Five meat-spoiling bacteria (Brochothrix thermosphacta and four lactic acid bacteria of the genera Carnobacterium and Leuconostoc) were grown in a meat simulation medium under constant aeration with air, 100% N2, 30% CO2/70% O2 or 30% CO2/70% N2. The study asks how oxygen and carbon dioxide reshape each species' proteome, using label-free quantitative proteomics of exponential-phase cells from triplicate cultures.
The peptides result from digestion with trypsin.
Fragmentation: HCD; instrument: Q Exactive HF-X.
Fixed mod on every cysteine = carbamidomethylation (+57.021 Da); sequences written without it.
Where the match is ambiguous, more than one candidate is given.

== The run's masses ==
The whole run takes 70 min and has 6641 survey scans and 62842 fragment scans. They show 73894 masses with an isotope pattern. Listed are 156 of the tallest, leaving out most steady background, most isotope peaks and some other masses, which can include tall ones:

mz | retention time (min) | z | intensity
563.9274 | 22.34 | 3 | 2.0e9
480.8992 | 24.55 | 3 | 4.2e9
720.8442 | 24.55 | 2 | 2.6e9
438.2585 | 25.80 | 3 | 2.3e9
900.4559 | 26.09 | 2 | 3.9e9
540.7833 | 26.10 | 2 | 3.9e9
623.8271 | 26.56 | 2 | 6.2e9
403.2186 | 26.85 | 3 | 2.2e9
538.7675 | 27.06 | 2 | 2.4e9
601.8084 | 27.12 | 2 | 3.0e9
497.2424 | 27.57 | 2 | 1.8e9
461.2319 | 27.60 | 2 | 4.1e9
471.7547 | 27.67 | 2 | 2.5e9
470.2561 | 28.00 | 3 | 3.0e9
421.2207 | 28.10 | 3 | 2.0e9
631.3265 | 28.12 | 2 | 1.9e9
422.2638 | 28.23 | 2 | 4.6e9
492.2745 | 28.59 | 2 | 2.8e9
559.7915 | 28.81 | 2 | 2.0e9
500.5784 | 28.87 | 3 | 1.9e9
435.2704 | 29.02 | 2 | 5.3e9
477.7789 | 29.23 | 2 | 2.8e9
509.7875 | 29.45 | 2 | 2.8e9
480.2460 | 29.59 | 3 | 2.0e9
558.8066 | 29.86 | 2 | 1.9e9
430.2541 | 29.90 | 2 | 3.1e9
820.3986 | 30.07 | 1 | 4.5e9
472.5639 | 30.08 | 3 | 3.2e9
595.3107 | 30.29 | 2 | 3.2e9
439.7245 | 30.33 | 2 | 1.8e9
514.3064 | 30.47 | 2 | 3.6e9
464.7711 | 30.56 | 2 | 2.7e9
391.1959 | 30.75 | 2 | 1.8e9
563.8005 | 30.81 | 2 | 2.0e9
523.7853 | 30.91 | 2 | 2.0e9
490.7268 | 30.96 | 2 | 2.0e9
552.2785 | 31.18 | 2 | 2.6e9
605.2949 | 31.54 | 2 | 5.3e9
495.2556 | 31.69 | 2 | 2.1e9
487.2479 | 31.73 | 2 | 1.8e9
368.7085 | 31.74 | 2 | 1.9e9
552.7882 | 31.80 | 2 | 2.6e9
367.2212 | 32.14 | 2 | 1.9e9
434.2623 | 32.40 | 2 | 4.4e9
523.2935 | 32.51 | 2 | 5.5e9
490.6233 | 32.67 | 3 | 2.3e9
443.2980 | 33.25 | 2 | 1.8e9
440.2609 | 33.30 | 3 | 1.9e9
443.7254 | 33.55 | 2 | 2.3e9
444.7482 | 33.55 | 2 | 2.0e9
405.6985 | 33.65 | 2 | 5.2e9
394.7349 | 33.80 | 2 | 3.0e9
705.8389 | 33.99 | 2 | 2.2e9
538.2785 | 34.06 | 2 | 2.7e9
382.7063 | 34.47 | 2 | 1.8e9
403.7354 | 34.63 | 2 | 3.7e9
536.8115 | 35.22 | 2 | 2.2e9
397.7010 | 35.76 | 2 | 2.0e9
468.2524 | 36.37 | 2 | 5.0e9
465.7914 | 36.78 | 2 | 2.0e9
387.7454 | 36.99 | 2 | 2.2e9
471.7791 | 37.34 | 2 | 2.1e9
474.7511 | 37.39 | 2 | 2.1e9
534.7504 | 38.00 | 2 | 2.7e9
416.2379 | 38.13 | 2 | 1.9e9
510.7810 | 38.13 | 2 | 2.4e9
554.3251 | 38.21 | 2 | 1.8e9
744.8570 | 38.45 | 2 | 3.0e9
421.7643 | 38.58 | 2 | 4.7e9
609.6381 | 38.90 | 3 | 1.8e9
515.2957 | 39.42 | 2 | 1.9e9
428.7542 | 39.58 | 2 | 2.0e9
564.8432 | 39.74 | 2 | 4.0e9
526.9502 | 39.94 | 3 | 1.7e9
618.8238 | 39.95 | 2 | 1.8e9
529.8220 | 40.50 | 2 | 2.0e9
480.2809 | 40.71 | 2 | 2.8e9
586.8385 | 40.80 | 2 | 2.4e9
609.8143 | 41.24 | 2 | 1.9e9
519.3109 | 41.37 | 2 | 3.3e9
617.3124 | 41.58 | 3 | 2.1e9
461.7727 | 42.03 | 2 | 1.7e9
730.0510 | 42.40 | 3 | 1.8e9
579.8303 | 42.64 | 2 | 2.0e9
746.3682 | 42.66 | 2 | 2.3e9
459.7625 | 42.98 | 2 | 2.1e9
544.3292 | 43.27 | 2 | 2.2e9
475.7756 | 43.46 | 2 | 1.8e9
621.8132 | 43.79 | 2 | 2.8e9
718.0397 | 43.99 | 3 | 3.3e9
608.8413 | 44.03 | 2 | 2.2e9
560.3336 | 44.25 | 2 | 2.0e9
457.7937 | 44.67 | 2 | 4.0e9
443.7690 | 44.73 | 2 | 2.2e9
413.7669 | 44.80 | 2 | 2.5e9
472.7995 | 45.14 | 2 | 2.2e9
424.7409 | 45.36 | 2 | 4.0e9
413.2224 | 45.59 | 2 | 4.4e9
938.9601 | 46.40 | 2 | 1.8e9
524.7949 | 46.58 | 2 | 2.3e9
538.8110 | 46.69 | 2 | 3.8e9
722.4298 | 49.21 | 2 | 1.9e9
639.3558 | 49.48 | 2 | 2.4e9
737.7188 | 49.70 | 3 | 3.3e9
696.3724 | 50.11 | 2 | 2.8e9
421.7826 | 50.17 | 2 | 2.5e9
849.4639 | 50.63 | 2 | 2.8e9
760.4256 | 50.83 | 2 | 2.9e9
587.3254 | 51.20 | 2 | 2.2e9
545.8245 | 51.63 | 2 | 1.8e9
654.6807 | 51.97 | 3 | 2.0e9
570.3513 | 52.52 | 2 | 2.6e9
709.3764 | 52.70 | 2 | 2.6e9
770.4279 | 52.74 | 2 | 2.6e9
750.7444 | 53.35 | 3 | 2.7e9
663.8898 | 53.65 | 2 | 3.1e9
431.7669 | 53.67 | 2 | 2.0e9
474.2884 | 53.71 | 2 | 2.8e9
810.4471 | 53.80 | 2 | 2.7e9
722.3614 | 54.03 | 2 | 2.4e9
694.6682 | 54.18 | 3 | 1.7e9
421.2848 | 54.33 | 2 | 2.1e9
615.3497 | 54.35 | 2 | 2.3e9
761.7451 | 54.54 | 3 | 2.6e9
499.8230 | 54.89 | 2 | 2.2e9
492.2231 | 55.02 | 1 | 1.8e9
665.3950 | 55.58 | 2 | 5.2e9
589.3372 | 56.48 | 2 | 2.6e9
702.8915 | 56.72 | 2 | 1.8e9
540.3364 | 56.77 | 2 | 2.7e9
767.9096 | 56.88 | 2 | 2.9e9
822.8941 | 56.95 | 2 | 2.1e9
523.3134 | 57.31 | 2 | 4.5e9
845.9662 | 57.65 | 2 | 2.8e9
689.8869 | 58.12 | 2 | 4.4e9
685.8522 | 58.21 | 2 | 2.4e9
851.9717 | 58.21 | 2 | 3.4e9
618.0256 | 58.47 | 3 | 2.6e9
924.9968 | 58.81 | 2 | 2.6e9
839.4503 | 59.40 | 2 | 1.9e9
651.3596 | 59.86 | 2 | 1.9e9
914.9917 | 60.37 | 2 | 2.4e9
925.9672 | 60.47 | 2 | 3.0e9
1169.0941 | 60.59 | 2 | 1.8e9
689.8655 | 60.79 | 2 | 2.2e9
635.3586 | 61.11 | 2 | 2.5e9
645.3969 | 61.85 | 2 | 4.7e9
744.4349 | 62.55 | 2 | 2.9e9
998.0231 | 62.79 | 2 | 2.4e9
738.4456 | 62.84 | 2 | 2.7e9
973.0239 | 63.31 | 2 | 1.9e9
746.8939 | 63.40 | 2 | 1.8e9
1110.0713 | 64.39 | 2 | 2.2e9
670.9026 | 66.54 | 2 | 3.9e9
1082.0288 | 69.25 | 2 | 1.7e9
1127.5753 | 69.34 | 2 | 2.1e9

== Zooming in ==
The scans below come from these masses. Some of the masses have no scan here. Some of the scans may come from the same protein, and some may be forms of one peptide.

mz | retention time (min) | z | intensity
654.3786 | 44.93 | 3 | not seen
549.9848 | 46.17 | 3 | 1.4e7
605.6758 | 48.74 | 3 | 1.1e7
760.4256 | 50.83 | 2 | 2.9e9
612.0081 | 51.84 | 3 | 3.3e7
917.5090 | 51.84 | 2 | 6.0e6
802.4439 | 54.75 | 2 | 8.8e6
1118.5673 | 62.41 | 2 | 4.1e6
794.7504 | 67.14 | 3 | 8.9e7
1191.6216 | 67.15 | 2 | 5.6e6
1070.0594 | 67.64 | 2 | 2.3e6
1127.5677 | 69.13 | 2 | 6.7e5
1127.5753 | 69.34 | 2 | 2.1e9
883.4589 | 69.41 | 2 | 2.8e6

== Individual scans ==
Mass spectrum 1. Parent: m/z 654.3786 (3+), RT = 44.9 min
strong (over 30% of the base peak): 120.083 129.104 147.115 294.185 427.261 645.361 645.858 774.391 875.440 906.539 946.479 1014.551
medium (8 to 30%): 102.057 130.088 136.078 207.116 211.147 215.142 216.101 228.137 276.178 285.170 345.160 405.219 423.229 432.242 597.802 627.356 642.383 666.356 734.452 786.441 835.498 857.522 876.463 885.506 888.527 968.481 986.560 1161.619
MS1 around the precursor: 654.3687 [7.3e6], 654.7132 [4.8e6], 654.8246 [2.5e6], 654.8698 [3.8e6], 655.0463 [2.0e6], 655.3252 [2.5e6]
Hits: {"ANKAELIESVATSTGLTKK": "good"}
Annotated peaks: 102.057 is Imm-E | 129.104 is y1-H2O | 130.088 is y1-NH3 | 147.115 is y1 | 627.356 is b6 | 734.452 is y7 | 835.498 is y8 | 888.527 is y17(2+) | 906.539 is y9
Further peaks fit a co-eluting peptide: QRFPIGSVEFK (2+, m/z 654.37): 285.170 is b2 | 294.185 is y2 | 423.229 is y3 | 432.242 is b3 | 642.383 is b5 | 666.356 is y6 | 786.441 is b7 | 885.506 is b8 | 1014.551 is b9 | 1161.619 is b10

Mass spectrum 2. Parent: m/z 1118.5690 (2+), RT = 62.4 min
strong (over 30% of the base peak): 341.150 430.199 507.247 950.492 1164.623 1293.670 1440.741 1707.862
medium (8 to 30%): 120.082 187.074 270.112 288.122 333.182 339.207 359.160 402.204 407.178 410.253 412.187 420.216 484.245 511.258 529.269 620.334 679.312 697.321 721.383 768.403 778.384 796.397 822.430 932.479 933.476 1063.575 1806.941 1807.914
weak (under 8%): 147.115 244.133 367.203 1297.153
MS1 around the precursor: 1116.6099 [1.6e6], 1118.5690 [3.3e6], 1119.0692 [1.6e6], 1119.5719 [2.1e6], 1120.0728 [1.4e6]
Hits: {"DATAAVD[-18.0106]AVFETIQTTLSSGEK": "good"}
Annotated peaks: 120.082 is Imm-F | 147.115 is y1 | 187.074 is b2 | 244.133 is ATA internal | 270.112 is b3-H2O | 288.122 is b3 | 333.182 is y3 | 341.150 is b4-H2O | 359.160 is b4 | 367.203 is VD[-18.0106]AV internal | 402.204 is y4-H2O | 412.187 is b5-H2O | 420.216 is y4 | 430.199 is b5 | 507.247 is y5 | 511.258 is b6-H2O | 529.269 is b6 | 620.334 is y6 | 679.312 is b8-H2O | 697.321 is b8 | 721.383 is y7 | 768.403 is a9 | 778.384 is b9-H2O | 796.397 is b9 | 822.430 is y8 | 932.479 is y9-H2O | 950.492 is y9 | 1063.575 is y10 | 1164.623 is y11 | 1293.670 is y12 | 1440.741 is y13 | 1707.862 is y16 | 1806.941 is y17

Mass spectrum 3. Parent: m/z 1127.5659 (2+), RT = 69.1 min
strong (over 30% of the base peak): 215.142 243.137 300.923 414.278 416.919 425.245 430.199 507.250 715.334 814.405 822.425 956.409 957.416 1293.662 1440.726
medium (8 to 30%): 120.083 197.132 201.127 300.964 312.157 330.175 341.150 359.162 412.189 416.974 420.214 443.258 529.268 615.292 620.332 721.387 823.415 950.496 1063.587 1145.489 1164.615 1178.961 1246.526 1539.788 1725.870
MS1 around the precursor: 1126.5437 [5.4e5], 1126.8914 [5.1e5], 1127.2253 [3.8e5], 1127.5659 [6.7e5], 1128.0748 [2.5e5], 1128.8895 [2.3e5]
Compared with scan 2, this peptide measures about 17.99 Da heavier. Shared peaks include scan 2's y6, y7, y8, y9, y10, y11, y12 and y13. Moved by the same mass: scan 2's b9 to 814.405, y16 to 1725.870.
Hits: {"DATAAVDAVFETIQTTLSSGEK": "good"}
Annotated peaks: 120.083 is Imm-F | 197.132 is TI-H2O internal | 201.127 is LS internal | 215.142 is TI internal | 341.150 is b4-H2O | 359.162 is b4 | 412.189 is b5-H2O | 420.214 is y4 | 430.199 is b5 | 507.250 is y5 | 529.268 is b6 | 620.332 is y6 | 715.334 is b8 | 721.387 is y7 | 814.405 is b9 | 822.425 is y8 | 950.496 is y9 | 1063.587 is y10 | 1164.615 is y11 | 1293.662 is y12 | 1440.726 is y13 | 1539.788 is y14 | 1725.870 is y16

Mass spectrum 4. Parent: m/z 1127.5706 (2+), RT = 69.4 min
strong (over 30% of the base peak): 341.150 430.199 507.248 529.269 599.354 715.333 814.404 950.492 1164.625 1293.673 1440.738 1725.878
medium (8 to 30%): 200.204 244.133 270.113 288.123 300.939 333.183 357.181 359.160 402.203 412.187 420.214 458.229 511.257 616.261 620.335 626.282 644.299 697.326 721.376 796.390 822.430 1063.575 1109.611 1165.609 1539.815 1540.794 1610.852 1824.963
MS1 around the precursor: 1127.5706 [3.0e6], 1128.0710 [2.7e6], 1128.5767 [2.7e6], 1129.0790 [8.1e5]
The same precursor as scan 3 and at about the same time. Recurring here: that scan's y8, y9, y10, y11, y12, y13, y14 and y16.
Hits: {"DATAAVDAVFETIQTTLSSGEK": "firm"}
Annotated peaks: 244.133 is ATA internal | 270.113 is b3-H2O | 288.123 is b3 | 333.183 is y3 | 341.150 is b4-H2O | 357.181 is AAVD internal | 359.160 is b4 | 402.203 is y4-H2O | 412.187 is b5-H2O | 420.214 is y4 | 430.199 is b5 | 507.248 is y5 | 511.257 is b6-H2O | 529.269 is b6 | 620.335 is y6 | 626.282 is b7-H2O | 644.299 is b7 | 697.326 is b8-H2O | 715.333 is b8 | 721.376 is y7 | 796.390 is b9-H2O | 814.404 is b9 | 822.430 is y8 | 950.492 is y9 | 1063.575 is y10 | 1164.625 is y11 | 1293.673 is y12 | 1440.738 is y13 | 1539.815 is y14 | 1610.852 is y15 | 1725.878 is y16 | 1824.963 is y17

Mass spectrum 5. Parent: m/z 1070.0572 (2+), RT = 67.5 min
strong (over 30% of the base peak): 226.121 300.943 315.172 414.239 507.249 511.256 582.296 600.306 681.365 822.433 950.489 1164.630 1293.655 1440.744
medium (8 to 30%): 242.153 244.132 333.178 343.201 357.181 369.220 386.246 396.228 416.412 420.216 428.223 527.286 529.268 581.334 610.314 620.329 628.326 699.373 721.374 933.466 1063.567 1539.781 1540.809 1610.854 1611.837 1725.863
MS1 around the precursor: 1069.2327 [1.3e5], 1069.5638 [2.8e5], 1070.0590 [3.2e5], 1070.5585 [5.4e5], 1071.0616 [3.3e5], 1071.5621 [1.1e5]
Relative to scan 3, this peptide measures about 115.02 Da lighter. Shared peaks include that scan's y8, y9, y10, y11, y12, y13, y14 and y16. Moved by the same mass: scan 3's b6 to 414.239 (b5 here), b8 to 600.306 (b7 here), b9 to 699.373 (b8 here).
Hits: {"ATAAVDAVFETIQTTLSSGEK": "firm"}
Annotated peaks: 226.121 is b3-H2O | 242.153 is IQ internal | 244.132 is b3 | 315.172 is b4 | 333.178 is y3 | 343.201 is TIQ internal | 357.181 is AAVD internal | 386.246 is a5 | 396.228 is b5-H2O | 414.239 is b5 | 420.216 is y4 | 507.249 is y5 | 511.256 is b6-H2O | 529.268 is b6 | 582.296 is b7-H2O | 600.306 is b7 | 620.329 is y6 | 681.365 is b8-H2O | 699.373 is b8 | 721.374 is y7 | 822.433 is y8 | 933.466 is y9-NH3 | 950.489 is y9 | 1063.567 is y10 | 1164.630 is y11 | 1293.655 is y12 | 1440.744 is y13 | 1539.781 is y14 | 1610.854 is y15 | 1725.863 is y16

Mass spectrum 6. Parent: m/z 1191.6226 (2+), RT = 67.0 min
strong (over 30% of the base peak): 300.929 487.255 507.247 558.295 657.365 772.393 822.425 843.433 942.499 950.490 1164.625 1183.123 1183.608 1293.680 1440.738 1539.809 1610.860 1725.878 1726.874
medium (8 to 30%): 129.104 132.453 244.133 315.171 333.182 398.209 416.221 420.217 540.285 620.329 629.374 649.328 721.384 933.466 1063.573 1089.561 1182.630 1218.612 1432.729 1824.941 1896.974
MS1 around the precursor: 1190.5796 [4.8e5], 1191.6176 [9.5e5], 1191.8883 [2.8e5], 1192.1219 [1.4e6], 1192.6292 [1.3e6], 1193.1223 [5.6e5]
Against scan 4, this peptide measures about 128.10 Da heavier. The peaks in common include scan 4's y10, y11, y12, y13, y14, y15, y16 and y17. Moved by the same mass: that scan's b3 to 416.221 (b4 here), b4 to 487.255 (b5 here), b5 to 558.295 (b6 here), b6 to 657.365 (b7 here), b7 to 772.393 (b8 here).
Hits: {"KDATAAVDAVFETIQTTLSSGEK": "firm"}
Annotated peaks: 129.104 is y1-H2O | 244.133 is b2 | 315.171 is b3 | 333.182 is y3 | 398.209 is b4-H2O | 416.221 is b4 | 420.217 is y4 | 487.255 is b5 | 507.247 is y5 | 540.285 is b6-H2O | 558.295 is b6 | 620.329 is y6 | 629.374 is a7 | 657.365 is b7 | 721.384 is y7 | 772.393 is b8 | 822.425 is y8 | 843.433 is b9 | 933.466 is y9-NH3 | 942.499 is b10 | 950.490 is y9 | 1063.573 is y10 | 1089.561 is b11 | 1164.625 is y11 | 1182.630 is precursor-H2O(2+) | 1183.123 is precursor-NH3(2+) | 1218.612 is b12 | 1293.680 is y12 | 1432.729 is b14 | 1440.738 is y13 | 1539.809 is y14 | 1610.860 is y15 | 1725.878 is y16 | 1726.874 is y16 13C | 1824.941 is y17

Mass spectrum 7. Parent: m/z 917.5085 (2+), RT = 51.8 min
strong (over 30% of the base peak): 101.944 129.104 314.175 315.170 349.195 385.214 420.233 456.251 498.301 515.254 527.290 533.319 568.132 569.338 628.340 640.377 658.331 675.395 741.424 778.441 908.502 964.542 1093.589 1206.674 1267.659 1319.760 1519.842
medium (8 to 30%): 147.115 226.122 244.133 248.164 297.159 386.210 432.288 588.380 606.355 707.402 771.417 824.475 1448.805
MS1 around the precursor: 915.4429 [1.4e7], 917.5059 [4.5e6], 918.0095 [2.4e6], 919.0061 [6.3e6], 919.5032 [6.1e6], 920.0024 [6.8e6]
Hits: {"AN[+0.9840]KAELIESVATSTGLTK": "firm"}
Annotated peaks: 129.104 is y1-H2O | 147.115 is y1 | 244.133 is N[+0.9840]K internal | 248.164 is y2 | 297.159 is b3-H2O | 314.175 is AEL internal | 315.170 is b3 | 386.210 is b4 | 515.254 is b5 | 606.355 is y6 | 628.340 is b6 | 707.402 is y7 | 741.424 is b7 | 778.441 is y8 | 824.475 is y16(2+) | 908.502 is precursor-H2O(2+) | 964.542 is y10 | 1093.589 is y11 | 1206.674 is y12 | 1319.760 is y13 | 1448.805 is y14 | 1519.842 is y15

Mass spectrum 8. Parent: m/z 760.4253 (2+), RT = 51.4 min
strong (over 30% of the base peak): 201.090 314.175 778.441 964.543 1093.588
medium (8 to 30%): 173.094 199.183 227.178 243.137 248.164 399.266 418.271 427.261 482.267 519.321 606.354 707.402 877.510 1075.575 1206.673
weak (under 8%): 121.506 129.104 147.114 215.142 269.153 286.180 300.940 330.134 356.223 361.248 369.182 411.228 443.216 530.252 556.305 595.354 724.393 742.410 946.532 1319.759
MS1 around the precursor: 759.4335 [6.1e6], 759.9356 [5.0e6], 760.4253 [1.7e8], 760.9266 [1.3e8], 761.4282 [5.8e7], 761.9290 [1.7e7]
Compared with scan 7, the neutral mass is about 314.17 Da lighter. Shared peaks include that scan's y2, y6, y7, y8, y10, y11, y12 and y13. Shifted by that mass: scan 7's b5 to 201.090 (b2 here), b6 to 314.175 (b3 here), b7 to 427.261 (b4 here).
Hits: {"AELIESVATSTGLTK": "firm"}
Annotated peaks: 129.104 is y1-H2O | 147.114 is y1 | 173.094 is a2 | 199.183 is LI-CO internal | 201.090 is b2 | 215.142 is LT internal | 227.178 is LI internal | 243.137 is EL internal | 248.164 is y2 | 286.180 is a3 | 314.175 is b3 | 356.223 is ELI internal | 361.248 is y3 | 399.266 is a4 | 418.271 is y4 | 427.261 is b4 | 519.321 is y5 | 556.305 is b5 | 606.354 is y6 | 707.402 is y7 | 724.393 is b7-H2O | 742.410 is b7 | 778.441 is y8 | 877.510 is y9 | 946.532 is y10-H2O | 964.543 is y10 | 1075.575 is y11-H2O | 1093.588 is y11 | 1206.673 is y12 | 1319.759 is y13

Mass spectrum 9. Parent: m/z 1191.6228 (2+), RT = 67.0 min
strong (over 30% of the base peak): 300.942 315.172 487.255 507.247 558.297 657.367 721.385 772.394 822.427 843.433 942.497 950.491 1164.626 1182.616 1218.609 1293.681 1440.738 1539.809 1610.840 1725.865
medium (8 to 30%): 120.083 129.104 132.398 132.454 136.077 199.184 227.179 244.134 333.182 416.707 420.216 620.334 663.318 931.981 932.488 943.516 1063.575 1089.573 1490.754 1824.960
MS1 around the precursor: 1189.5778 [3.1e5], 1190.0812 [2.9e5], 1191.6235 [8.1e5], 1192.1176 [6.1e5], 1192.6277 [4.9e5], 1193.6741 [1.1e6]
The same precursor as scan 6 and at about the same time. Shared peaks include scan 6's y10, y11, y12, y13, y14, y15, y16 and y17.
Hits: {"KDATAAVDAVFETIQTTLSSGEK": "firm"}
Annotated peaks: 120.083 is Imm-F | 129.104 is y1-H2O | 244.134 is b2 | 315.172 is b3 | 333.182 is y3 | 420.216 is y4 | 487.255 is b5 | 507.247 is y5 | 558.297 is b6 | 620.334 is y6 | 657.367 is b7 | 721.385 is y7 | 772.394 is b8 | 822.427 is y8 | 843.433 is b9 | 932.488 is y9-H2O | 942.497 is b10 | 950.491 is y9 | 1063.575 is y10 | 1089.573 is b11 | 1164.626 is y11 | 1182.616 is precursor-H2O(2+) | 1218.609 is b12 | 1293.681 is y12 | 1440.738 is y13 | 1539.809 is y14 | 1610.840 is y15 | 1725.865 is y16 | 1824.960 is y17

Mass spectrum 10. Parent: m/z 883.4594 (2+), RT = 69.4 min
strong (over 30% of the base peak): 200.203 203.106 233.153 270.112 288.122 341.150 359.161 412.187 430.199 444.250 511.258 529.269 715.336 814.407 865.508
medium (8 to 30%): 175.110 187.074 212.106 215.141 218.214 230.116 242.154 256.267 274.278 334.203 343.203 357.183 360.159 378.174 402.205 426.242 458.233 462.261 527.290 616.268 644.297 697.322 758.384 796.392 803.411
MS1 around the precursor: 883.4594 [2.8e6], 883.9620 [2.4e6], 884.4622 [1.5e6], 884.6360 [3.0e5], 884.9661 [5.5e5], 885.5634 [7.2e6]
Compared with scan 3, this peptide measures about 488.21 Da lighter. Recurring here: that scan's b4, b5, b6, b8 and b9. Shifted by that mass: that scan's y8 to 334.203 (y3 here).
Hits: {"DATAAVDAVFETIQTTL": "firm"}
Annotated peaks: 175.110 is TT-CO internal | 187.074 is b2 | 203.106 is TT internal | 212.106 is QT-H2O internal | 215.141 is y2-H2O | 230.116 is QT internal | 233.153 is y2 | 242.154 is IQ internal | 270.112 is b3-H2O | 288.122 is b3 | 334.203 is y3 | 341.150 is b4-H2O | 343.203 is TIQ internal | 357.183 is AAVD internal | 359.161 is b4 | 360.159 is FET-H2O internal | 378.174 is FET internal | 402.205 is a5 | 412.187 is b5-H2O | 430.199 is b5 | 444.250 is y4-H2O | 462.261 is y4 | 511.258 is b6-H2O | 529.269 is b6 | 644.297 is b7 | 697.322 is b8-H2O | 715.336 is b8 | 796.392 is b9-H2O | 814.407 is b9

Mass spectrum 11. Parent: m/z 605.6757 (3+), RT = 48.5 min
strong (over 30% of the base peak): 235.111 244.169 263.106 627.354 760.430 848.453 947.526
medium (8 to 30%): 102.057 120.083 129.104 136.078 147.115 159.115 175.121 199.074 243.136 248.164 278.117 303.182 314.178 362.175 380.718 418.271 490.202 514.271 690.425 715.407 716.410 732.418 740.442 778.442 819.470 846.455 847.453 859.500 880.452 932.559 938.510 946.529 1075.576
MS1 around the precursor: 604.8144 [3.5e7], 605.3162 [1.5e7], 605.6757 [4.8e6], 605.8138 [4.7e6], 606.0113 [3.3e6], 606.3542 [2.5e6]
Hits: {"ANKAELIESVAT[-18.0106]STGLTK": "speculative", "ANKAELIESVATST[-18.0106]GLTK": "speculative", "ANKAELIESVATS[-18.0106]TGLTK": "speculative"}
The doubt is over which residue is modified.
Annotated peaks under the best match: 102.057 is Imm-E | 129.104 is y1-H2O | 147.115 is y1 | 248.164 is y2 | 314.178 is b6(2+) | 380.718 is y8(2+) | 418.271 is y4 | 514.271 is b5 | 627.354 is b6 | 740.442 is b7 | 760.430 is y8 | 859.500 is y9 | 938.510 is b9-H2O | 946.529 is y10 | 947.526 is y10 13C | 1075.576 is y11

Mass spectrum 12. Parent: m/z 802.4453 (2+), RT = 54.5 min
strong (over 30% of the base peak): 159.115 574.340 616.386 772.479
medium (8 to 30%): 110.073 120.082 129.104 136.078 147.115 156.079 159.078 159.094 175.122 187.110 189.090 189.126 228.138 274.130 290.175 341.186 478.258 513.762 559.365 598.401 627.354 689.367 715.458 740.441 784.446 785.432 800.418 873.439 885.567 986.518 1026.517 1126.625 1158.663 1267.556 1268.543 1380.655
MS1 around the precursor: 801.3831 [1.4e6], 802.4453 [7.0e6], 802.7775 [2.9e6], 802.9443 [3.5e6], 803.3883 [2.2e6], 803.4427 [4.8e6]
Hits: {"ANKAELIESVATSTGL": "good"}
Annotated peaks: 189.126 is y2 | 290.175 is y3 | 478.258 is y5 | 627.354 is b6 | 740.441 is b7 | 1126.625 is b11

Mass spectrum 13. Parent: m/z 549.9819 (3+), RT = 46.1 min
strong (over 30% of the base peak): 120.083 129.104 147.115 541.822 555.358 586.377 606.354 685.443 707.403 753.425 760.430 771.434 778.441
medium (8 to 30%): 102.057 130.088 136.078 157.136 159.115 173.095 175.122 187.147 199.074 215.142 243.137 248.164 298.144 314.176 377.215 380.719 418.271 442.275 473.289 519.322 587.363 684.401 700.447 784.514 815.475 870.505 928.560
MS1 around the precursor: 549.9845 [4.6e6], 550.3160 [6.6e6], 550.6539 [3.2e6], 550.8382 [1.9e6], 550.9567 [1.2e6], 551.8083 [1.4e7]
Relative to scan 8, this peptide measures about 128.09 Da heavier. Recurring here: scan 8's y1, y2, y4, y5, y6, y7 and y8. Shifted by that mass: scan 8's b3 to 442.275 (b4 here), b4 to 555.358 (b5 here), b5 to 684.401 (b6 here), b7 to 870.505 (b8 here).
Hits: {"KAELIESVATSTGLTK": "firm"}
Annotated peaks: 102.057 is Imm-E | 129.104 is y1-H2O | 130.088 is y1-NH3 | 147.115 is y1 | 173.095 is AT internal | 187.147 is LT-CO internal | 215.142 is LT internal | 243.137 is EL internal | 248.164 is y2 | 314.176 is AEL internal | 377.215 is b7-H2O(2+) | 380.719 is y8-H2O(2+) | 418.271 is y4 | 442.275 is b4 | 519.322 is y5 | 555.358 is b5 | 606.354 is y6 | 684.401 is b6 | 707.403 is y7 | 753.425 is b7-H2O | 760.430 is y8-H2O | 771.434 is b7 | 778.441 is y8 | 870.505 is b8

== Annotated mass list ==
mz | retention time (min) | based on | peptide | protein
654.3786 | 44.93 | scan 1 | ANKAELIESVATSTGLTKK | DNA-binding protein HU (A0AAW9KA31)
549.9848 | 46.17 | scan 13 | KAELIESVATSTGLTK | DNA-binding protein HU (A0AAW9KA31)
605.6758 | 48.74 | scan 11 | ANKAELIESVAT[-18.0106]STGLTK (site uncertain) | DNA-binding protein HU (A0AAW9KA31)
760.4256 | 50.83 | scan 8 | AELIESVATSTGLTK | DNA-binding protein HU (A0AAW9KA31)
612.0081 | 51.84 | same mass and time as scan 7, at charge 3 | AN[+0.9840]KAELIESVATSTGLTK | DNA-binding protein HU (A0AAW9KA31)
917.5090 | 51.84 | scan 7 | AN[+0.9840]KAELIESVATSTGLTK | DNA-binding protein HU (A0AAW9KA31)
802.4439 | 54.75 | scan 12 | ANKAELIESVATSTGL | DNA-binding protein HU (A0AAW9KA31)
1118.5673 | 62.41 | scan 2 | DATAAVD[-18.0106]AVFETIQTTLSSGEK | DNA-binding protein HU (A0AAW9KA31)
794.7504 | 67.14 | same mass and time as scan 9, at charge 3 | KDATAAVDAVFETIQTTLSSGEK | DNA-binding protein HU (A0AAW9KA31)
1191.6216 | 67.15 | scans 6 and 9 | KDATAAVDAVFETIQTTLSSGEK | DNA-binding protein HU (A0AAW9KA31)
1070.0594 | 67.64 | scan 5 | ATAAVDAVFETIQTTLSSGEK | DNA-binding protein HU (A0AAW9KA31)
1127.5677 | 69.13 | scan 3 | DATAAVDAVFETIQTTLSSGEK | DNA-binding protein HU (A0AAW9KA31)
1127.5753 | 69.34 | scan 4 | DATAAVDAVFETIQTTLSSGEK | DNA-binding protein HU (A0AAW9KA31)
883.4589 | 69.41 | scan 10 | DATAAVDAVFETIQTTL | DNA-binding protein HU (A0AAW9KA31)

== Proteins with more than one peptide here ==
- Scans 1, 2, 3, 4, 5, 6, 7, 8, 9, 10, 11, 12 and 13: 9 peptides of DNA-binding protein HU (RAK27_17515, A0AAW9KA31). These scans cover residues 2-42 of its 91 residues.